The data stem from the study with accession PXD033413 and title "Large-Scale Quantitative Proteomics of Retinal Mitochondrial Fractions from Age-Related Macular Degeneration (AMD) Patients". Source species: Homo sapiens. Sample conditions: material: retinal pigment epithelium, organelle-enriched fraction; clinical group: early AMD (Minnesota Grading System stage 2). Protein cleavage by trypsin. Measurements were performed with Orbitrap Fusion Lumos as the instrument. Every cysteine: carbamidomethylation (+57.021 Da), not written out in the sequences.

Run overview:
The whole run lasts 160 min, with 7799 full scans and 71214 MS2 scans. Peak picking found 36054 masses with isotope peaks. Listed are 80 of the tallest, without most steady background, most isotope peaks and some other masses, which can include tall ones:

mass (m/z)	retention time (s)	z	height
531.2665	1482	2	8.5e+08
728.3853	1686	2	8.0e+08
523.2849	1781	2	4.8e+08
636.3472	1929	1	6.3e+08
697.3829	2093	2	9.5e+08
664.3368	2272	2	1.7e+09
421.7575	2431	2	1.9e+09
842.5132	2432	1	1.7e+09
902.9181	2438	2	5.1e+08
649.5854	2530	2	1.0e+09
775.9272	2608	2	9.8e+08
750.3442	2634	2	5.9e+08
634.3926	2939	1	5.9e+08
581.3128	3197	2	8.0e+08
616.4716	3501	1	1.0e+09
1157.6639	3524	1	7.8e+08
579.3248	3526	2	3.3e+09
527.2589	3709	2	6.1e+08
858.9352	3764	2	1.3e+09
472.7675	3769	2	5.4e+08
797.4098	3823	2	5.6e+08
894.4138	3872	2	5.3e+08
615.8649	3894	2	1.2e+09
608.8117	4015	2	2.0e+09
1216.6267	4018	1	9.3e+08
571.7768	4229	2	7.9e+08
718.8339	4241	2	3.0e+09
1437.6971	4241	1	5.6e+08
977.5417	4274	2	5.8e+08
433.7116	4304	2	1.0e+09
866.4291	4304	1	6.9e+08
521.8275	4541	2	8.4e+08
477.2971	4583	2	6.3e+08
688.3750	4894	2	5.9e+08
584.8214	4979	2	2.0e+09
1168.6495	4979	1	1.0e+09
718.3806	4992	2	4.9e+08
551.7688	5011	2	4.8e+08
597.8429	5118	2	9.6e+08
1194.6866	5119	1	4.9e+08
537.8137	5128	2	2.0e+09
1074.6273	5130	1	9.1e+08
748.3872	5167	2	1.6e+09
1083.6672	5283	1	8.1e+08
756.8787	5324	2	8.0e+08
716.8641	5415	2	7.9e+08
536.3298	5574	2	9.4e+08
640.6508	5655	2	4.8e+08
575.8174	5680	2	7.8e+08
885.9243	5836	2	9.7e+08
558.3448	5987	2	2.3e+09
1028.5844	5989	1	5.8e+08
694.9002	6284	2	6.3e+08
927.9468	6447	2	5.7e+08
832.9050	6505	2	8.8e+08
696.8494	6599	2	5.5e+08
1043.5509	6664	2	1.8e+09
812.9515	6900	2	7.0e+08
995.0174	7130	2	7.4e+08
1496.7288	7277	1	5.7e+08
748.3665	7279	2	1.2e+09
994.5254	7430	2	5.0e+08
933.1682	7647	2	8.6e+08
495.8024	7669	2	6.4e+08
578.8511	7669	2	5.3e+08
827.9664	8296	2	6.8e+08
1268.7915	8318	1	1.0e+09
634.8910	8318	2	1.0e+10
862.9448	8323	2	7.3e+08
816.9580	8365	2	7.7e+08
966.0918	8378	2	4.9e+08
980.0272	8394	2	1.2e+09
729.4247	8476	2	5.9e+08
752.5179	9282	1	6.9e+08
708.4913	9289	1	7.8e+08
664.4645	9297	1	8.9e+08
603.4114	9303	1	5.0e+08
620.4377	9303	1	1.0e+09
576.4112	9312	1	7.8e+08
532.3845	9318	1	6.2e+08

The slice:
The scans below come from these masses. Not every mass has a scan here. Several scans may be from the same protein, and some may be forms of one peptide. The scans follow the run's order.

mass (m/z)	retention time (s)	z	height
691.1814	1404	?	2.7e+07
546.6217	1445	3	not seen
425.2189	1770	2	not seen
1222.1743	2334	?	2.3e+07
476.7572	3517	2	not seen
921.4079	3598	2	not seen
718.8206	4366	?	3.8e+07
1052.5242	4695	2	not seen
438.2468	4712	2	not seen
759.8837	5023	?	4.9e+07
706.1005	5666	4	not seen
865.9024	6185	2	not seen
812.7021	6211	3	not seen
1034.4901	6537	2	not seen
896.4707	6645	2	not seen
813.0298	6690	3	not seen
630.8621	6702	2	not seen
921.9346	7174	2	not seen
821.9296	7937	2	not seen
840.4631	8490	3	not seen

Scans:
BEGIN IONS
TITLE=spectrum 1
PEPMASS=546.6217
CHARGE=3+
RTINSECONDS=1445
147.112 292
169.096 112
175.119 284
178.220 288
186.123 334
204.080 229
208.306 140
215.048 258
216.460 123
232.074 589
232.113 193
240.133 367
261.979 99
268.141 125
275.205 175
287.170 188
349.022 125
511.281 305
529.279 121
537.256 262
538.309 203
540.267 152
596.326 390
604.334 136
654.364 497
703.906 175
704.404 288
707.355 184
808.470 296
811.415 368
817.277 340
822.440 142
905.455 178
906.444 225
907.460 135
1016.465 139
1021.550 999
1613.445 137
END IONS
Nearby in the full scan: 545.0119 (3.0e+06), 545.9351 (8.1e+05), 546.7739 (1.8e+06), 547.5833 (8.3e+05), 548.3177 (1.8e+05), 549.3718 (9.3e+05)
Matched peaks: 1021.550 -> y10; 232.074 -> b2; 654.364 -> y13 2+; 596.326 -> y6; 811.415 -> y8; 186.123 -> int GK; 511.281 -> y10 2+; 175.119 -> y1; 204.080 -> a2; 287.170 -> int TGK; 707.355 -> y7-NH3
Interpretation: ACVTGKPISQGGIHGR, probability 90%

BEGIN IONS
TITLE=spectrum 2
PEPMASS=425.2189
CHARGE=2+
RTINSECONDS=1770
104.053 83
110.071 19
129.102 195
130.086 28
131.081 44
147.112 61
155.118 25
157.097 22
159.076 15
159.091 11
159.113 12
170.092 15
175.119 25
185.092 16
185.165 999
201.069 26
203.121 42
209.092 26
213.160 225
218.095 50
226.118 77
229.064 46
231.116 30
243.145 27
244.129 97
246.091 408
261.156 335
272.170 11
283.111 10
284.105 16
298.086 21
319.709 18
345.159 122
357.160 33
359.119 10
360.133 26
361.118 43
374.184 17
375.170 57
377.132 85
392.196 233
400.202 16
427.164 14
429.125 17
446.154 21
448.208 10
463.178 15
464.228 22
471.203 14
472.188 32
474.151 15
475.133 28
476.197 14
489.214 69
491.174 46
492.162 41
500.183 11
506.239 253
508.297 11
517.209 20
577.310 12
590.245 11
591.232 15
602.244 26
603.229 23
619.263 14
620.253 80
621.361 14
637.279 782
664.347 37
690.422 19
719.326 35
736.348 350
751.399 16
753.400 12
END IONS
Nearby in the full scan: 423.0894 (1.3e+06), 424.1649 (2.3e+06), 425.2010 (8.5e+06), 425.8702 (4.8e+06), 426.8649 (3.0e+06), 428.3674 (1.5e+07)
Matched peaks: 185.165 -> a2; 637.279 -> y5; 246.091 -> int MN; 736.348 -> y6; 261.156 -> y2; 506.239 -> y4; 392.196 -> y3; 213.160 -> b2; 129.102 -> y1-H2O; 345.159 -> int VMN; 244.129 -> y2-NH3; 377.132 -> int MNM; 104.053 -> imm M; 620.253 -> y5-NH3; 489.214 -> y4-NH3; 147.112 -> y1; 375.170 -> y3-NH3; 218.095 -> int MN-CO; 491.174 -> int MNMN; 203.121 -> int VM-CO; 719.326 -> y6-NH3; 231.116 -> int VM; 130.086 -> y1-NH3; 243.145 -> y2-H2O; 360.133 -> int NMN; 374.184 -> y3-H2O; 476.197 -> int VMNM
Interpretation: IVMNMNK, probability 99%

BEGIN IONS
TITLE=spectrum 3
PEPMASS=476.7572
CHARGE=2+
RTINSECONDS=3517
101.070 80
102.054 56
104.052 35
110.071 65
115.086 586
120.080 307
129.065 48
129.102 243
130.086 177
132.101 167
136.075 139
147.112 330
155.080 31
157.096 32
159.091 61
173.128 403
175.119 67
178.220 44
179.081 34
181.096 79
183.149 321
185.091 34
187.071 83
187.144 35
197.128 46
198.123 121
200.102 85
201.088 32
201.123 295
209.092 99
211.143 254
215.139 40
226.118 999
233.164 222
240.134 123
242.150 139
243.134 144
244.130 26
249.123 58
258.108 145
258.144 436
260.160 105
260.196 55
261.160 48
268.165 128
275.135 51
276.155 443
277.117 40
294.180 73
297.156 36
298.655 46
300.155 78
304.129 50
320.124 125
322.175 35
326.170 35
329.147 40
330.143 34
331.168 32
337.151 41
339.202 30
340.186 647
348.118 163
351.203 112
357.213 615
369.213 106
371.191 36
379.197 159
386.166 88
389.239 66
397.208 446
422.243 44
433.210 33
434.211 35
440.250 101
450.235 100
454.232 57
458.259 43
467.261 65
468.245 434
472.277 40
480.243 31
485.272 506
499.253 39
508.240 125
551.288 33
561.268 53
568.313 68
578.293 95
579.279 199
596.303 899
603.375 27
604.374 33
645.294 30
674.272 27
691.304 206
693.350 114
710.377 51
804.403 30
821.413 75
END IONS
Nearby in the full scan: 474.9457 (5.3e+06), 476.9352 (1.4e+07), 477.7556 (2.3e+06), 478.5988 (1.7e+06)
Matched peaks: 596.303 -> b6; 340.186 -> y3-NH3; 357.213 -> y3; 485.272 -> y4; 397.208 -> b4; 468.245 -> b5; 183.149 -> a2; 211.143 -> b2; 579.279 -> b6-NH3; 132.101 -> y1; 379.197 -> b4-H2O; 258.108 -> int GEA; 243.134 -> y2-NH3; 242.150 -> y2-H2O; 268.165 -> b3; 693.350 -> b7; 369.213 -> a4; 260.160 -> y2; 440.250 -> a5; 450.235 -> b5-H2O; 578.293 -> b6-H2O; 386.166 -> int GEAQ; 101.070 -> imm Q; 300.155 -> int LGE; 821.413 -> b8; 568.313 -> a6; 467.261 -> y4-H2O; 102.054 -> imm E; 329.147 -> int EAQ; 371.191 -> int LGEA; 297.156 -> int AQP; 339.202 -> y3-H2O
Interpretation: PLGEAQPQI, probability 99%

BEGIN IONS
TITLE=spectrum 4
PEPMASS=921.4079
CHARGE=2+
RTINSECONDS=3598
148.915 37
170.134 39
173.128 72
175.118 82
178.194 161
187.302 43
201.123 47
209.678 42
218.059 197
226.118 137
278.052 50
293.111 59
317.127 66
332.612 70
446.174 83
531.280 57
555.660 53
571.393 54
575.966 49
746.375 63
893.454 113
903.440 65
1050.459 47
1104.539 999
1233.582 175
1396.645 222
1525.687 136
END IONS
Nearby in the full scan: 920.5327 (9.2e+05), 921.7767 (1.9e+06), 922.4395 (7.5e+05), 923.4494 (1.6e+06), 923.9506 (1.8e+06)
Matched peaks: 1104.539 -> y9; 1396.645 -> y11; 218.059 -> b2; 1233.582 -> y10; 1525.687 -> y12; 175.118 -> y1; 317.127 -> b3; 746.375 -> y6; 293.111 -> int EY
Interpretation: GCVEYEPNFSQEVQR, probability 99%

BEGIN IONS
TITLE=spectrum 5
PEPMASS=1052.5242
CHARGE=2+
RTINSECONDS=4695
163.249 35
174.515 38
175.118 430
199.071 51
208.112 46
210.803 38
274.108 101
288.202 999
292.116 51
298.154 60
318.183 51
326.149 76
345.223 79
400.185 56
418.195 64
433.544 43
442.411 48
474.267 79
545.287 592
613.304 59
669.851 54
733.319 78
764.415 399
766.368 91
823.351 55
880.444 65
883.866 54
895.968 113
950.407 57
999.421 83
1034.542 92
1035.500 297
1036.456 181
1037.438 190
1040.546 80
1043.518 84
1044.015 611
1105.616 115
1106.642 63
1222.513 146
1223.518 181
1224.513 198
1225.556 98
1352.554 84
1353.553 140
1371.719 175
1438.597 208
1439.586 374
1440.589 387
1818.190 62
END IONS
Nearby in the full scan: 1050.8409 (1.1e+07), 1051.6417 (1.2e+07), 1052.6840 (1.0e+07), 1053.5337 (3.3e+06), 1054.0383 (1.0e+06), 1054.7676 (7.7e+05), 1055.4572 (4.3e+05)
Matched peaks: 1044.015 -> prec-NH3 2+; 175.118 -> y1; 764.415 -> y12 2+; 1371.719 -> y11; 1105.616 -> y9; 766.368 -> y6; 1043.518 -> prec-H2O 2+; 999.421 -> b8; 474.267 -> y4; 345.223 -> y3; 733.319 -> b6; 613.304 -> b10 2+
Interpretation: NAEFDRHELLIYEEVAR, probability 99%

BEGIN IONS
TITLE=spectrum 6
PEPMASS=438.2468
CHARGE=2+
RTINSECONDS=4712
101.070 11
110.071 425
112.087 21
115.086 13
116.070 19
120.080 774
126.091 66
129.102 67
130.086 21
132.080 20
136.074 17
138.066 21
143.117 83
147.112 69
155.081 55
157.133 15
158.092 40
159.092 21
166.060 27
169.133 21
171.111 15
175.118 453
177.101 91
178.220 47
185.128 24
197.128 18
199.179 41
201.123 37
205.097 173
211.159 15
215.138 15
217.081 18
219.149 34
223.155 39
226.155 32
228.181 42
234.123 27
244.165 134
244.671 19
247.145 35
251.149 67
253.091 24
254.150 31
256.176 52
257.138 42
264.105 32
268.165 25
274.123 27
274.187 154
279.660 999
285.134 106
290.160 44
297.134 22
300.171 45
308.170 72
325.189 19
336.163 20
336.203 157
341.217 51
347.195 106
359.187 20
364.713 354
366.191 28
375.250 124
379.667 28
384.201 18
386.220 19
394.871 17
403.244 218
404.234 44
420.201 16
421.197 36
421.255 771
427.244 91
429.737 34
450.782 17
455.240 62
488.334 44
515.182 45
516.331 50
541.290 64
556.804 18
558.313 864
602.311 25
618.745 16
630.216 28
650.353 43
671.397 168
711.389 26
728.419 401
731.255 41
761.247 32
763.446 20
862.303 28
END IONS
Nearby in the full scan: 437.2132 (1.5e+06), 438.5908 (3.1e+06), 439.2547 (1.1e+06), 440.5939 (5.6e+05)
Matched peaks: 279.660 -> y4 2+; 558.313 -> y4; 120.080 -> imm F; 421.255 -> y3; 175.118 -> y1; 110.071 -> imm H; 728.419 -> y6; 364.713 -> y6 2+; 403.244 -> y3-H2O; 205.097 -> b2; 671.397 -> y5; 336.203 -> y5 2+; 274.187 -> y2; 285.134 -> int HF; 177.101 -> a2; 427.244 -> a4; 143.117 -> int GL-CO; 308.170 -> int GLH; 251.149 -> int LH; 541.290 -> y4-NH3; 455.240 -> b4; 256.176 -> y2-H2O; 300.171 -> b3-H2O; 257.138 -> int HF-CO; 158.092 -> y1-NH3; 223.155 -> int LH-CO; 247.145 -> int FV; 429.737 -> prec-NH3 2+; 219.149 -> int FV-CO; 711.389 -> y6-NH3; 602.311 -> b5; 112.087 -> imm R-NH3; 384.201 -> int HFV; 171.111 -> int GL
Interpretation: FGLHFVR, probability 99%

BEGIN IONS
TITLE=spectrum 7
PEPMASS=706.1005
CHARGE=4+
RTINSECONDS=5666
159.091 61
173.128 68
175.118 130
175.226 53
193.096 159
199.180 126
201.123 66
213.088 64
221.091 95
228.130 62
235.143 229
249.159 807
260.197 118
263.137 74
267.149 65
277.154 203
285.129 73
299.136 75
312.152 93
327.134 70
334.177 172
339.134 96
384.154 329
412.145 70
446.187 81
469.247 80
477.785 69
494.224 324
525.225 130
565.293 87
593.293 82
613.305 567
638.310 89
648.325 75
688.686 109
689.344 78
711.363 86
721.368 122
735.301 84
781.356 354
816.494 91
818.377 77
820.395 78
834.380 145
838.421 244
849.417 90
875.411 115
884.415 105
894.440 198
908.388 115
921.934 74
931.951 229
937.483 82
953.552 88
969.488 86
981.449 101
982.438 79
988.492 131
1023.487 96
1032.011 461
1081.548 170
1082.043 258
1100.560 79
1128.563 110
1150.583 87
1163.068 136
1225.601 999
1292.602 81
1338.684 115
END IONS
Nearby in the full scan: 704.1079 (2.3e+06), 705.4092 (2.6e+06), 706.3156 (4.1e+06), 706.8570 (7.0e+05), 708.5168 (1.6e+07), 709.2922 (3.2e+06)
Matched peaks: 1225.601 -> y10; 249.159 -> a2; 613.305 -> y10 2+; 1032.011 -> y17 2+; 781.356 -> y6; 384.154 -> int YGY; 1082.043 -> y18 2+ isotope; 838.421 -> b14-H2O 2+; 235.143 -> int YV-CO; 931.951 -> y15 2+; 277.154 -> b2; 894.440 -> y7; 334.177 -> b3; 1081.548 -> y18 2+; 193.096 -> int YG-CO; 1163.068 -> y19 2+; 988.492 -> y16 2+; 175.118 -> y1; 525.225 -> int INCH; 721.368 -> y18 3+; 875.411 -> y14 2+; 1338.684 -> y11; 221.091 -> int YG; 299.136 -> int YY-CO; 263.137 -> int YV; 327.134 -> int YY; 173.128 -> int SI-CO; 201.123 -> int SI
Interpretation: LYGYYVSIINCHLPPHISNNYQR, probability 99%

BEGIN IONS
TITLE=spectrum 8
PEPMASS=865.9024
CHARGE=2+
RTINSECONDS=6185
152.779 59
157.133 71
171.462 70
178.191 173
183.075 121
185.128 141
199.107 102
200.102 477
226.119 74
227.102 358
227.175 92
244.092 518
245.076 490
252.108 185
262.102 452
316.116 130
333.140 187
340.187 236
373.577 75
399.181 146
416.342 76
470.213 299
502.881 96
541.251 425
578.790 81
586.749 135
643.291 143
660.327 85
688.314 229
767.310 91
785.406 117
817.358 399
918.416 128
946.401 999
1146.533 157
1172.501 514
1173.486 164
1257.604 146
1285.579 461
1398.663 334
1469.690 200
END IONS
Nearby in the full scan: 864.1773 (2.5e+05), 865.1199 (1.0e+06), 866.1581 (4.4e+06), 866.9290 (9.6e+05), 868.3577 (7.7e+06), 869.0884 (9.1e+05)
Matched peaks: 946.401 -> b9; 244.092 -> y2-H2O; 1172.501 -> b11; 245.076 -> y2-NH3; 200.102 -> int AQ; 1285.579 -> b12; 262.102 -> y2; 541.251 -> b6; 817.358 -> b8; 227.102 -> int EP; 1398.663 -> b13; 470.213 -> b5; 340.187 -> int PEL; 688.314 -> b7; 1469.690 -> b14; 333.140 -> y3; 252.108 -> b3; 399.181 -> b4; 643.291 -> b12 2+; 185.128 -> int LA; 586.749 -> b11 2+; 316.116 -> y3-NH3; 785.406 -> y7; 199.107 -> int EP-CO; 227.175 -> int LL; 660.327 -> a7; 157.133 -> int LA-CO
Interpretation: GGHFAAFEEPELLAQD, probability 99%

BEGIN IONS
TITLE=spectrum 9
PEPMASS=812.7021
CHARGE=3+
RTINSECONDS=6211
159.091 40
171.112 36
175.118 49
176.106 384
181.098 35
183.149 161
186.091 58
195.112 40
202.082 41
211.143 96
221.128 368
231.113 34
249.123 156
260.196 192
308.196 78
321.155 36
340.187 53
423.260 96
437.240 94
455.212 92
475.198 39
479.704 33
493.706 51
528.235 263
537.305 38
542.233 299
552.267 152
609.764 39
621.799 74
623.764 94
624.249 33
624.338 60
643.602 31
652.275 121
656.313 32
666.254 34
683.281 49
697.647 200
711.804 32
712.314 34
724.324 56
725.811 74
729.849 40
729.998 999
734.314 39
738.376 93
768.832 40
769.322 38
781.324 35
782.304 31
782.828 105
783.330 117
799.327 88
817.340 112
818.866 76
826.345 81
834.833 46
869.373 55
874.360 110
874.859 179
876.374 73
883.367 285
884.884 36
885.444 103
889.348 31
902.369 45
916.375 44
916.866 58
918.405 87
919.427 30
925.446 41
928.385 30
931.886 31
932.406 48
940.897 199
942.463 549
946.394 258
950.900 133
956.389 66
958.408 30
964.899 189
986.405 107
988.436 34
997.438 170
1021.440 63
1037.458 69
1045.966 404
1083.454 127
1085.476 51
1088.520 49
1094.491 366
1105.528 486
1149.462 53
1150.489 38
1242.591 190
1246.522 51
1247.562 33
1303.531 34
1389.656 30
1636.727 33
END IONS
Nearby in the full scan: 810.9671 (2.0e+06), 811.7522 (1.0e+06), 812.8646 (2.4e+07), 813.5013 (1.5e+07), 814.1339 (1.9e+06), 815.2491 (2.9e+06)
Matched peaks: 729.998 -> y18 3+; 942.463 -> y8; 1105.528 -> y9; 1045.966 -> y17 2+; 221.128 -> a2; 1094.491 -> y18 2+; 697.647 -> y17 3+; 940.897 -> y15 2+; 260.196 -> y2; 1242.591 -> y10; 997.438 -> y16 2+; 249.123 -> b2; 552.267 -> int PPLED; 885.444 -> y7; 423.260 -> y3; 437.240 -> int PPLE; 738.376 -> y6; 455.212 -> int PLED; 308.196 -> int PPL; 818.866 -> y13 2+; 621.799 -> y10 2+; 876.374 -> y14 2+; 1037.458 -> y17-NH3 2+; 624.338 -> y5; 340.187 -> int PLE; 925.446 -> y8-NH3; 537.305 -> y4; 231.113 -> b2-H2O; 988.436 -> y16-H2O 2+; 1636.727 -> y13; 931.886 -> y15-H2O 2+; 1389.656 -> y11
Interpretation: FTPPLEDSCFHYGFNSNYLK, probability 99%

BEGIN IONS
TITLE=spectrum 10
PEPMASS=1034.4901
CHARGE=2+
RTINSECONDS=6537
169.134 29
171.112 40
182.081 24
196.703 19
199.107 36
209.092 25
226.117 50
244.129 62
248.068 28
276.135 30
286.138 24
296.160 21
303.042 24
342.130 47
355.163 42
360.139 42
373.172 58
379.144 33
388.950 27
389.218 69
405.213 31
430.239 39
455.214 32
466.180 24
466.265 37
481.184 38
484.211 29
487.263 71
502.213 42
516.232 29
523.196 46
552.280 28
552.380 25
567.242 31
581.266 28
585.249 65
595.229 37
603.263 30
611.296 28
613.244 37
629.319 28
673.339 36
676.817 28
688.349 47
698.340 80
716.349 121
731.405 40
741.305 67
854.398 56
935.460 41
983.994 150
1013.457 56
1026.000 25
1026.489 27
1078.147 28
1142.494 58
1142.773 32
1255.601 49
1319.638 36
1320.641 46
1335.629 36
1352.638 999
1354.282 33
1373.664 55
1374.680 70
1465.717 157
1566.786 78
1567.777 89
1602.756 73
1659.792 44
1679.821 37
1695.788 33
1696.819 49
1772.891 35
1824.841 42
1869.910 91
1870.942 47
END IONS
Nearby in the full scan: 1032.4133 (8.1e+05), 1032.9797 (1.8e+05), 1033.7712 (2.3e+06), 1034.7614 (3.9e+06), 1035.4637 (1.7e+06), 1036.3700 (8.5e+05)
Matched peaks: 1352.638 -> y12; 1465.717 -> y13; 716.349 -> b6; 1567.777 -> y14 isotope; 698.340 -> b6-H2O; 1566.786 -> y14; 487.263 -> y5; 585.249 -> b5-H2O; 244.129 -> b2; 373.172 -> b3; 1142.494 -> y10; 1013.457 -> y9; 226.117 -> b2-H2O; 1255.601 -> y11; 342.130 -> int EET-H2O; 688.349 -> a6; 1824.841 -> y16; 355.163 -> b3-H2O; 502.213 -> b4; 360.139 -> int EET; 430.239 -> y4; 1335.629 -> y12-NH3; 673.339 -> y6; 1695.788 -> y15; 603.263 -> b5; 484.211 -> b4-H2O; 676.817 -> y12 2+
Interpretation: DKEETLPLED[Dehydrated]GWWGPGTR, probability 85%

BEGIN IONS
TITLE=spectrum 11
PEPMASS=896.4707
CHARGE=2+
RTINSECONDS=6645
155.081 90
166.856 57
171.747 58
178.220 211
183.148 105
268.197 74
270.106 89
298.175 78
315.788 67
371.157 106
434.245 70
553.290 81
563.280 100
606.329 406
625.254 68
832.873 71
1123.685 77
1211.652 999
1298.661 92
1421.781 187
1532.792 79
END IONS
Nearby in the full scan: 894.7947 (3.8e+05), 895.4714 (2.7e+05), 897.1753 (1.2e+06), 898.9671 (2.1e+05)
Matched peaks: 1211.652 -> y11; 606.329 -> y11 2+; 1421.781 -> y13; 371.157 -> b4; 563.280 -> b6-H2O; 155.081 -> b2; 270.106 -> b3
Interpretation: GPDTPIPPASHFSLSLR, probability 90%

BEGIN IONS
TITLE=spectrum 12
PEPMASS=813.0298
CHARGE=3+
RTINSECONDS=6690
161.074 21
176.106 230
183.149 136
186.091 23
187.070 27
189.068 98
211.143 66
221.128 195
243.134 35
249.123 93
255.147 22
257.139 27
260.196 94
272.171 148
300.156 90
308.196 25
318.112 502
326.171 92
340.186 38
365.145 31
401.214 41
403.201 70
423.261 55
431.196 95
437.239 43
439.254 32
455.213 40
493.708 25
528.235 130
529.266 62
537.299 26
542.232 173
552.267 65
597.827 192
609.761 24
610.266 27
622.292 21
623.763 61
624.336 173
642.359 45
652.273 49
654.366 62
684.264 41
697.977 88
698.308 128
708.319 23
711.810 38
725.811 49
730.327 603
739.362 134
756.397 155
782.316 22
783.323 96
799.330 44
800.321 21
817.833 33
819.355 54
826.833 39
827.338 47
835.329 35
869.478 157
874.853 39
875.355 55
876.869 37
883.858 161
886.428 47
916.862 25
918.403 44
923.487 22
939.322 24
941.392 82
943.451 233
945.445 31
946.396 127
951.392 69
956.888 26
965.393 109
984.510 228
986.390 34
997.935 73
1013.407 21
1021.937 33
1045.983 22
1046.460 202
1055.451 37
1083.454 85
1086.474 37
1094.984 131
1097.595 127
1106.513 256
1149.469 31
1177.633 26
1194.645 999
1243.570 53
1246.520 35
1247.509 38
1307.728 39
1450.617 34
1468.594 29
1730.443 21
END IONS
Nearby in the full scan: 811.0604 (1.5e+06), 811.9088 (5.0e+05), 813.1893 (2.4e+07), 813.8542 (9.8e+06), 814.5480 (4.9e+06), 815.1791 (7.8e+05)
Compared with scan 9, this peptide measures about 0.98 Da heavier. Shared peaks include that scan's b2, y2, y3, y4 and y5. Moved by the same mass: that scan's y6 to 739.362, y7 to 886.428, y8 to 943.451, y9 to 1106.513, y10 to 1243.570.
Matched peaks: 730.327 -> y18 3+; 1106.513 -> y9; 943.451 -> y8; 1046.460 -> y17 2+; 221.128 -> a2; 624.336 -> y5; 739.362 -> y6; 1094.984 -> y18 2+; 698.308 -> y17 3+ isotope; 260.196 -> y2; 249.123 -> b2; 697.977 -> y17 3+; 941.392 -> y15 2+; 997.935 -> y16 2+; 552.267 -> int PPLED; 423.261 -> y3; 819.355 -> y13 2+; 1243.570 -> y10; 886.428 -> y7; 437.239 -> int PPLE; 455.213 -> int PLED; 340.186 -> int PLE; 876.869 -> y14 2+; 1086.474 -> y18-NH3 2+; 365.145 -> int SNY; 537.299 -> y4; 308.196 -> int PPL; 622.292 -> y10 2+
Interpretation: FTPPLEDSCFHYGFN[Deamidated]SNYLK, probability 99%

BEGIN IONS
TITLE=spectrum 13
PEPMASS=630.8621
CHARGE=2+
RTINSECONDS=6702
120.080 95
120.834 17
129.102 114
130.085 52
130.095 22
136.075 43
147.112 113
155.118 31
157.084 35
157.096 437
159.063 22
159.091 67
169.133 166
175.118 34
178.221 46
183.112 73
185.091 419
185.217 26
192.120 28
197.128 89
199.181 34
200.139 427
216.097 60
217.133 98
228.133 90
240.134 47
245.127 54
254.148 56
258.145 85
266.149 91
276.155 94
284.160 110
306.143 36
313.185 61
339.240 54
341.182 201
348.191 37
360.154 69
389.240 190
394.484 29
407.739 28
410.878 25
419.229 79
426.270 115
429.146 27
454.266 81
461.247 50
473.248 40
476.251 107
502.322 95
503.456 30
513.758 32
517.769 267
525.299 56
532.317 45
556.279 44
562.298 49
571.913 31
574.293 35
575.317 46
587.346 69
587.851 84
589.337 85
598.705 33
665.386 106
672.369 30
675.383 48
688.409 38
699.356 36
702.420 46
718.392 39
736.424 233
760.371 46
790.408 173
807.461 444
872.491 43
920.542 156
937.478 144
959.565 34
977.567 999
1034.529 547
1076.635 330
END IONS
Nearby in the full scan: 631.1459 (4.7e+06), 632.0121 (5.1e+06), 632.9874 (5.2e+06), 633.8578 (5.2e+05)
Matched peaks: 977.567 -> y9; 807.461 -> y7; 157.096 -> a2; 185.091 -> b2; 1076.635 -> y10; 736.424 -> y6; 341.182 -> b4; 389.240 -> y3; 169.133 -> int PV-CO; 920.542 -> y8; 426.270 -> a5; 129.102 -> y1-H2O; 147.112 -> y1; 284.160 -> b3; 665.386 -> y5; 502.322 -> y4; 276.155 -> y2; 266.149 -> b3-H2O; 197.128 -> int PV; 258.145 -> y2-H2O; 587.851 -> y11 2+ isotope; 454.266 -> b5; 419.229 -> int LAAY; 587.346 -> y11 2+; 313.185 -> a4; 254.148 -> int PVG; 525.299 -> b6; 130.085 -> y1-NH3; 872.491 -> b9; 136.075 -> imm Y; 348.191 -> int AYI; 306.143 -> int AAY
Interpretation: SPVGLAAYILEK, probability 99%

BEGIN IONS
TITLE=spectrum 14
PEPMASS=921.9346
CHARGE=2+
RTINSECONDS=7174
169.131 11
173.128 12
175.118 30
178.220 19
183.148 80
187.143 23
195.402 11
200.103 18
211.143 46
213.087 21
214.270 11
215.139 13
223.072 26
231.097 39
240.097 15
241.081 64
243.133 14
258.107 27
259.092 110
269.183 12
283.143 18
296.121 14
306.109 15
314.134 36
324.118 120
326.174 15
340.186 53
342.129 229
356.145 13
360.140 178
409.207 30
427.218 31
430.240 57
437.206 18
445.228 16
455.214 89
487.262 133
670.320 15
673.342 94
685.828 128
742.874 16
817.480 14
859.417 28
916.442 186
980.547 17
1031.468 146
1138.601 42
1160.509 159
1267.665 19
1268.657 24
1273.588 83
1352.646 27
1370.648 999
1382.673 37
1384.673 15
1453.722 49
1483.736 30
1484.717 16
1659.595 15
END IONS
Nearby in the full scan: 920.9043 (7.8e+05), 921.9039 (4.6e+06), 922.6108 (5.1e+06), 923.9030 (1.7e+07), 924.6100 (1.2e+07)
Against scan 10, this peptide measures about 225.11 Da lighter. Shared peaks include that scan's y4, y5 and y6.
Matched peaks: 1370.648 -> y12; 342.129 -> b3-H2O; 916.442 -> y8; 360.140 -> b3; 1160.509 -> y10; 1031.468 -> y9; 487.262 -> y5; 685.828 -> y12 2+; 259.092 -> b2; 673.342 -> y6; 455.214 -> b4-H2O; 1273.588 -> y11; 183.148 -> int LP-CO; 241.081 -> b2-H2O; 430.240 -> y4; 340.186 -> int PLE; 211.143 -> int LP; 231.097 -> a2; 175.118 -> y1; 1483.736 -> y13; 859.417 -> y7; 1352.646 -> y12-H2O; 187.143 -> int TL-CO; 243.133 -> int LE; 215.139 -> int TL
Interpretation: EETLPLEDGWWGPGTR, probability 99%

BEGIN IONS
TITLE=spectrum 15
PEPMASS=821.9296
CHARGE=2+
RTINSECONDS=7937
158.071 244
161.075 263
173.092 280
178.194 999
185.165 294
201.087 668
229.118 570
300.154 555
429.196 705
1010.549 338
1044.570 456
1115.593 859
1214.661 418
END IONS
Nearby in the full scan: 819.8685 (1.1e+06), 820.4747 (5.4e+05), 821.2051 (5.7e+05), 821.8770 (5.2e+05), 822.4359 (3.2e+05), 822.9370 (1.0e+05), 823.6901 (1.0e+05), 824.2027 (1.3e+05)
Matched peaks: 1115.593 -> y10; 429.196 -> b4; 201.087 -> b2; 229.118 -> int EV; 300.154 -> b3; 1044.570 -> y9; 1214.661 -> y11; 173.092 -> a2
Interpretation: AEVEVADELLENLAK, probability 90%

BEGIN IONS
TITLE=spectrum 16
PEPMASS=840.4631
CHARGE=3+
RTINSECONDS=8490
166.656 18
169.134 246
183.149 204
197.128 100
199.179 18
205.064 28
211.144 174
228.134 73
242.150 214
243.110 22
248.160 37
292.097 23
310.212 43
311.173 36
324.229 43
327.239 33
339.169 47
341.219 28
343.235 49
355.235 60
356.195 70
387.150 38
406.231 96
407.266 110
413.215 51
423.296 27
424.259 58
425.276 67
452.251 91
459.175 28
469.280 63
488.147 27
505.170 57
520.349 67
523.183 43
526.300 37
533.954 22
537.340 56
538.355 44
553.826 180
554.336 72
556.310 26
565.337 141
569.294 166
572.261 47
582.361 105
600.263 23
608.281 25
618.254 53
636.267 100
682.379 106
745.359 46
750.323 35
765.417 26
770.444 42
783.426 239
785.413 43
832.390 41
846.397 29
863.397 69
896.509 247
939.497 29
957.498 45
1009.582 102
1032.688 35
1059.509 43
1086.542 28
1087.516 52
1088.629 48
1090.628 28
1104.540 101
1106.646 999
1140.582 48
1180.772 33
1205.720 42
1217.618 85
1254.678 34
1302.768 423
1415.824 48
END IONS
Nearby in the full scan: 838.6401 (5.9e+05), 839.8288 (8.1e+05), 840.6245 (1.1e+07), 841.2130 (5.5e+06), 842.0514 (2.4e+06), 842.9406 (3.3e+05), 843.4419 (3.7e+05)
Matched peaks: 1106.646 -> y10; 1302.768 -> y12; 896.509 -> y8; 169.134 -> int PV-CO; 783.426 -> y7; 242.150 -> b3; 183.149 -> int LP-CO; 553.826 -> y10 2+; 211.144 -> int LP; 569.294 -> y5; 565.337 -> b6-NH3; 407.266 -> int LPVP; 682.379 -> y6; 582.361 -> b6; 1009.582 -> y9; 1104.540 -> b12; 197.128 -> int PV; 406.231 -> y4; 452.251 -> b5-NH3; 1217.618 -> b13; 228.134 -> int LN; 520.349 -> int PVPLL; 425.276 -> int PLLT; 469.280 -> b5; 355.235 -> b4; 1087.516 -> b12-NH3; 1088.629 -> y10-H2O; 957.498 -> b11; 310.212 -> int LPV; 324.229 -> int PLL; 1205.720 -> y11; 248.160 -> y2; 327.239 -> a4; 939.497 -> b11-H2O; 341.219 -> int ILN; 205.064 -> int GM[Oxidation]; 423.296 -> int VPLL; 765.417 -> y7-H2O; 292.097 -> int SGM[Oxidation]
Interpretation: GAILNISSGSGM[Oxidation]LPVPLLTIYSATK, probability 99%

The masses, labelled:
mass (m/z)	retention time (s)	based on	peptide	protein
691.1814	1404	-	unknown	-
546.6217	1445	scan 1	ACVTGKPISQGGIHGR	GLUD1 (or a close relative)
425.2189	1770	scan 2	IVMNMNK	HSD17B12
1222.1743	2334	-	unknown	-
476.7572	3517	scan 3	PLGEAQPQI	INPP5K
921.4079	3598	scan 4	GCVEYEPNFSQEVQR	GGT5
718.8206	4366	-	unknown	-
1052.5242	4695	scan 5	NAEFDRHELLIYEEVAR	MPP2
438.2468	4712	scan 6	FGLHFVR	INPP5K
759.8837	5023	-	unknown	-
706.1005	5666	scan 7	LYGYYVSIINCHLPPHISNNYQR	INPP5K
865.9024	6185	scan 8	GGHFAAFEEPELLAQD	EPHX1
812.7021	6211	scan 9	FTPPLEDSCFHYGFNSNYLK	EPHX1
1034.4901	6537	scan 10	DKEETLPLED[Dehydrated]GWWGPGTR	EPHX1
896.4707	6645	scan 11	GPDTPIPPASHFSLSLR	INPP5K
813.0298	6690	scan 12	FTPPLEDSCFHYGFN[Deamidated]SNYLK	EPHX1
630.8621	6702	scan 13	SPVGLAAYILEK	EPHX1
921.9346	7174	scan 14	EETLPLEDGWWGPGTR	EPHX1
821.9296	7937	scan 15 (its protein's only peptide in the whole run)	AEVEVADELLENLAK	GET4 (rests on one peptide)
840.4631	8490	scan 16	GAILNISSGSGM[Oxidation]LPVPLLTIYSATK	HSD17B12

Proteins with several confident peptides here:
- Scans 2 and 16: 2 peptides of Very-long-chain 3-oxoacyl-CoA reductase (HSD17B12, Q53GQ0). These scans cover residues 182-206 and 293-299 of its 312 residues.
- Scans 3, 6, 7 and 11: 4 peptides of Inositol polyphosphate 5-phosphatase K (INPP5K, Q9BT40). These scans cover residues 138-160, 200-206, 282-298 and 440-448 of its 448 residues.
- Scans 8, 9, 10, 12, 13 and 14: 5 peptides of Epoxide hydrolase 1 (EPHX1, P07099). These scans cover residues 22-39, 72-91, 317-328 and 429-444 of its 455 residues.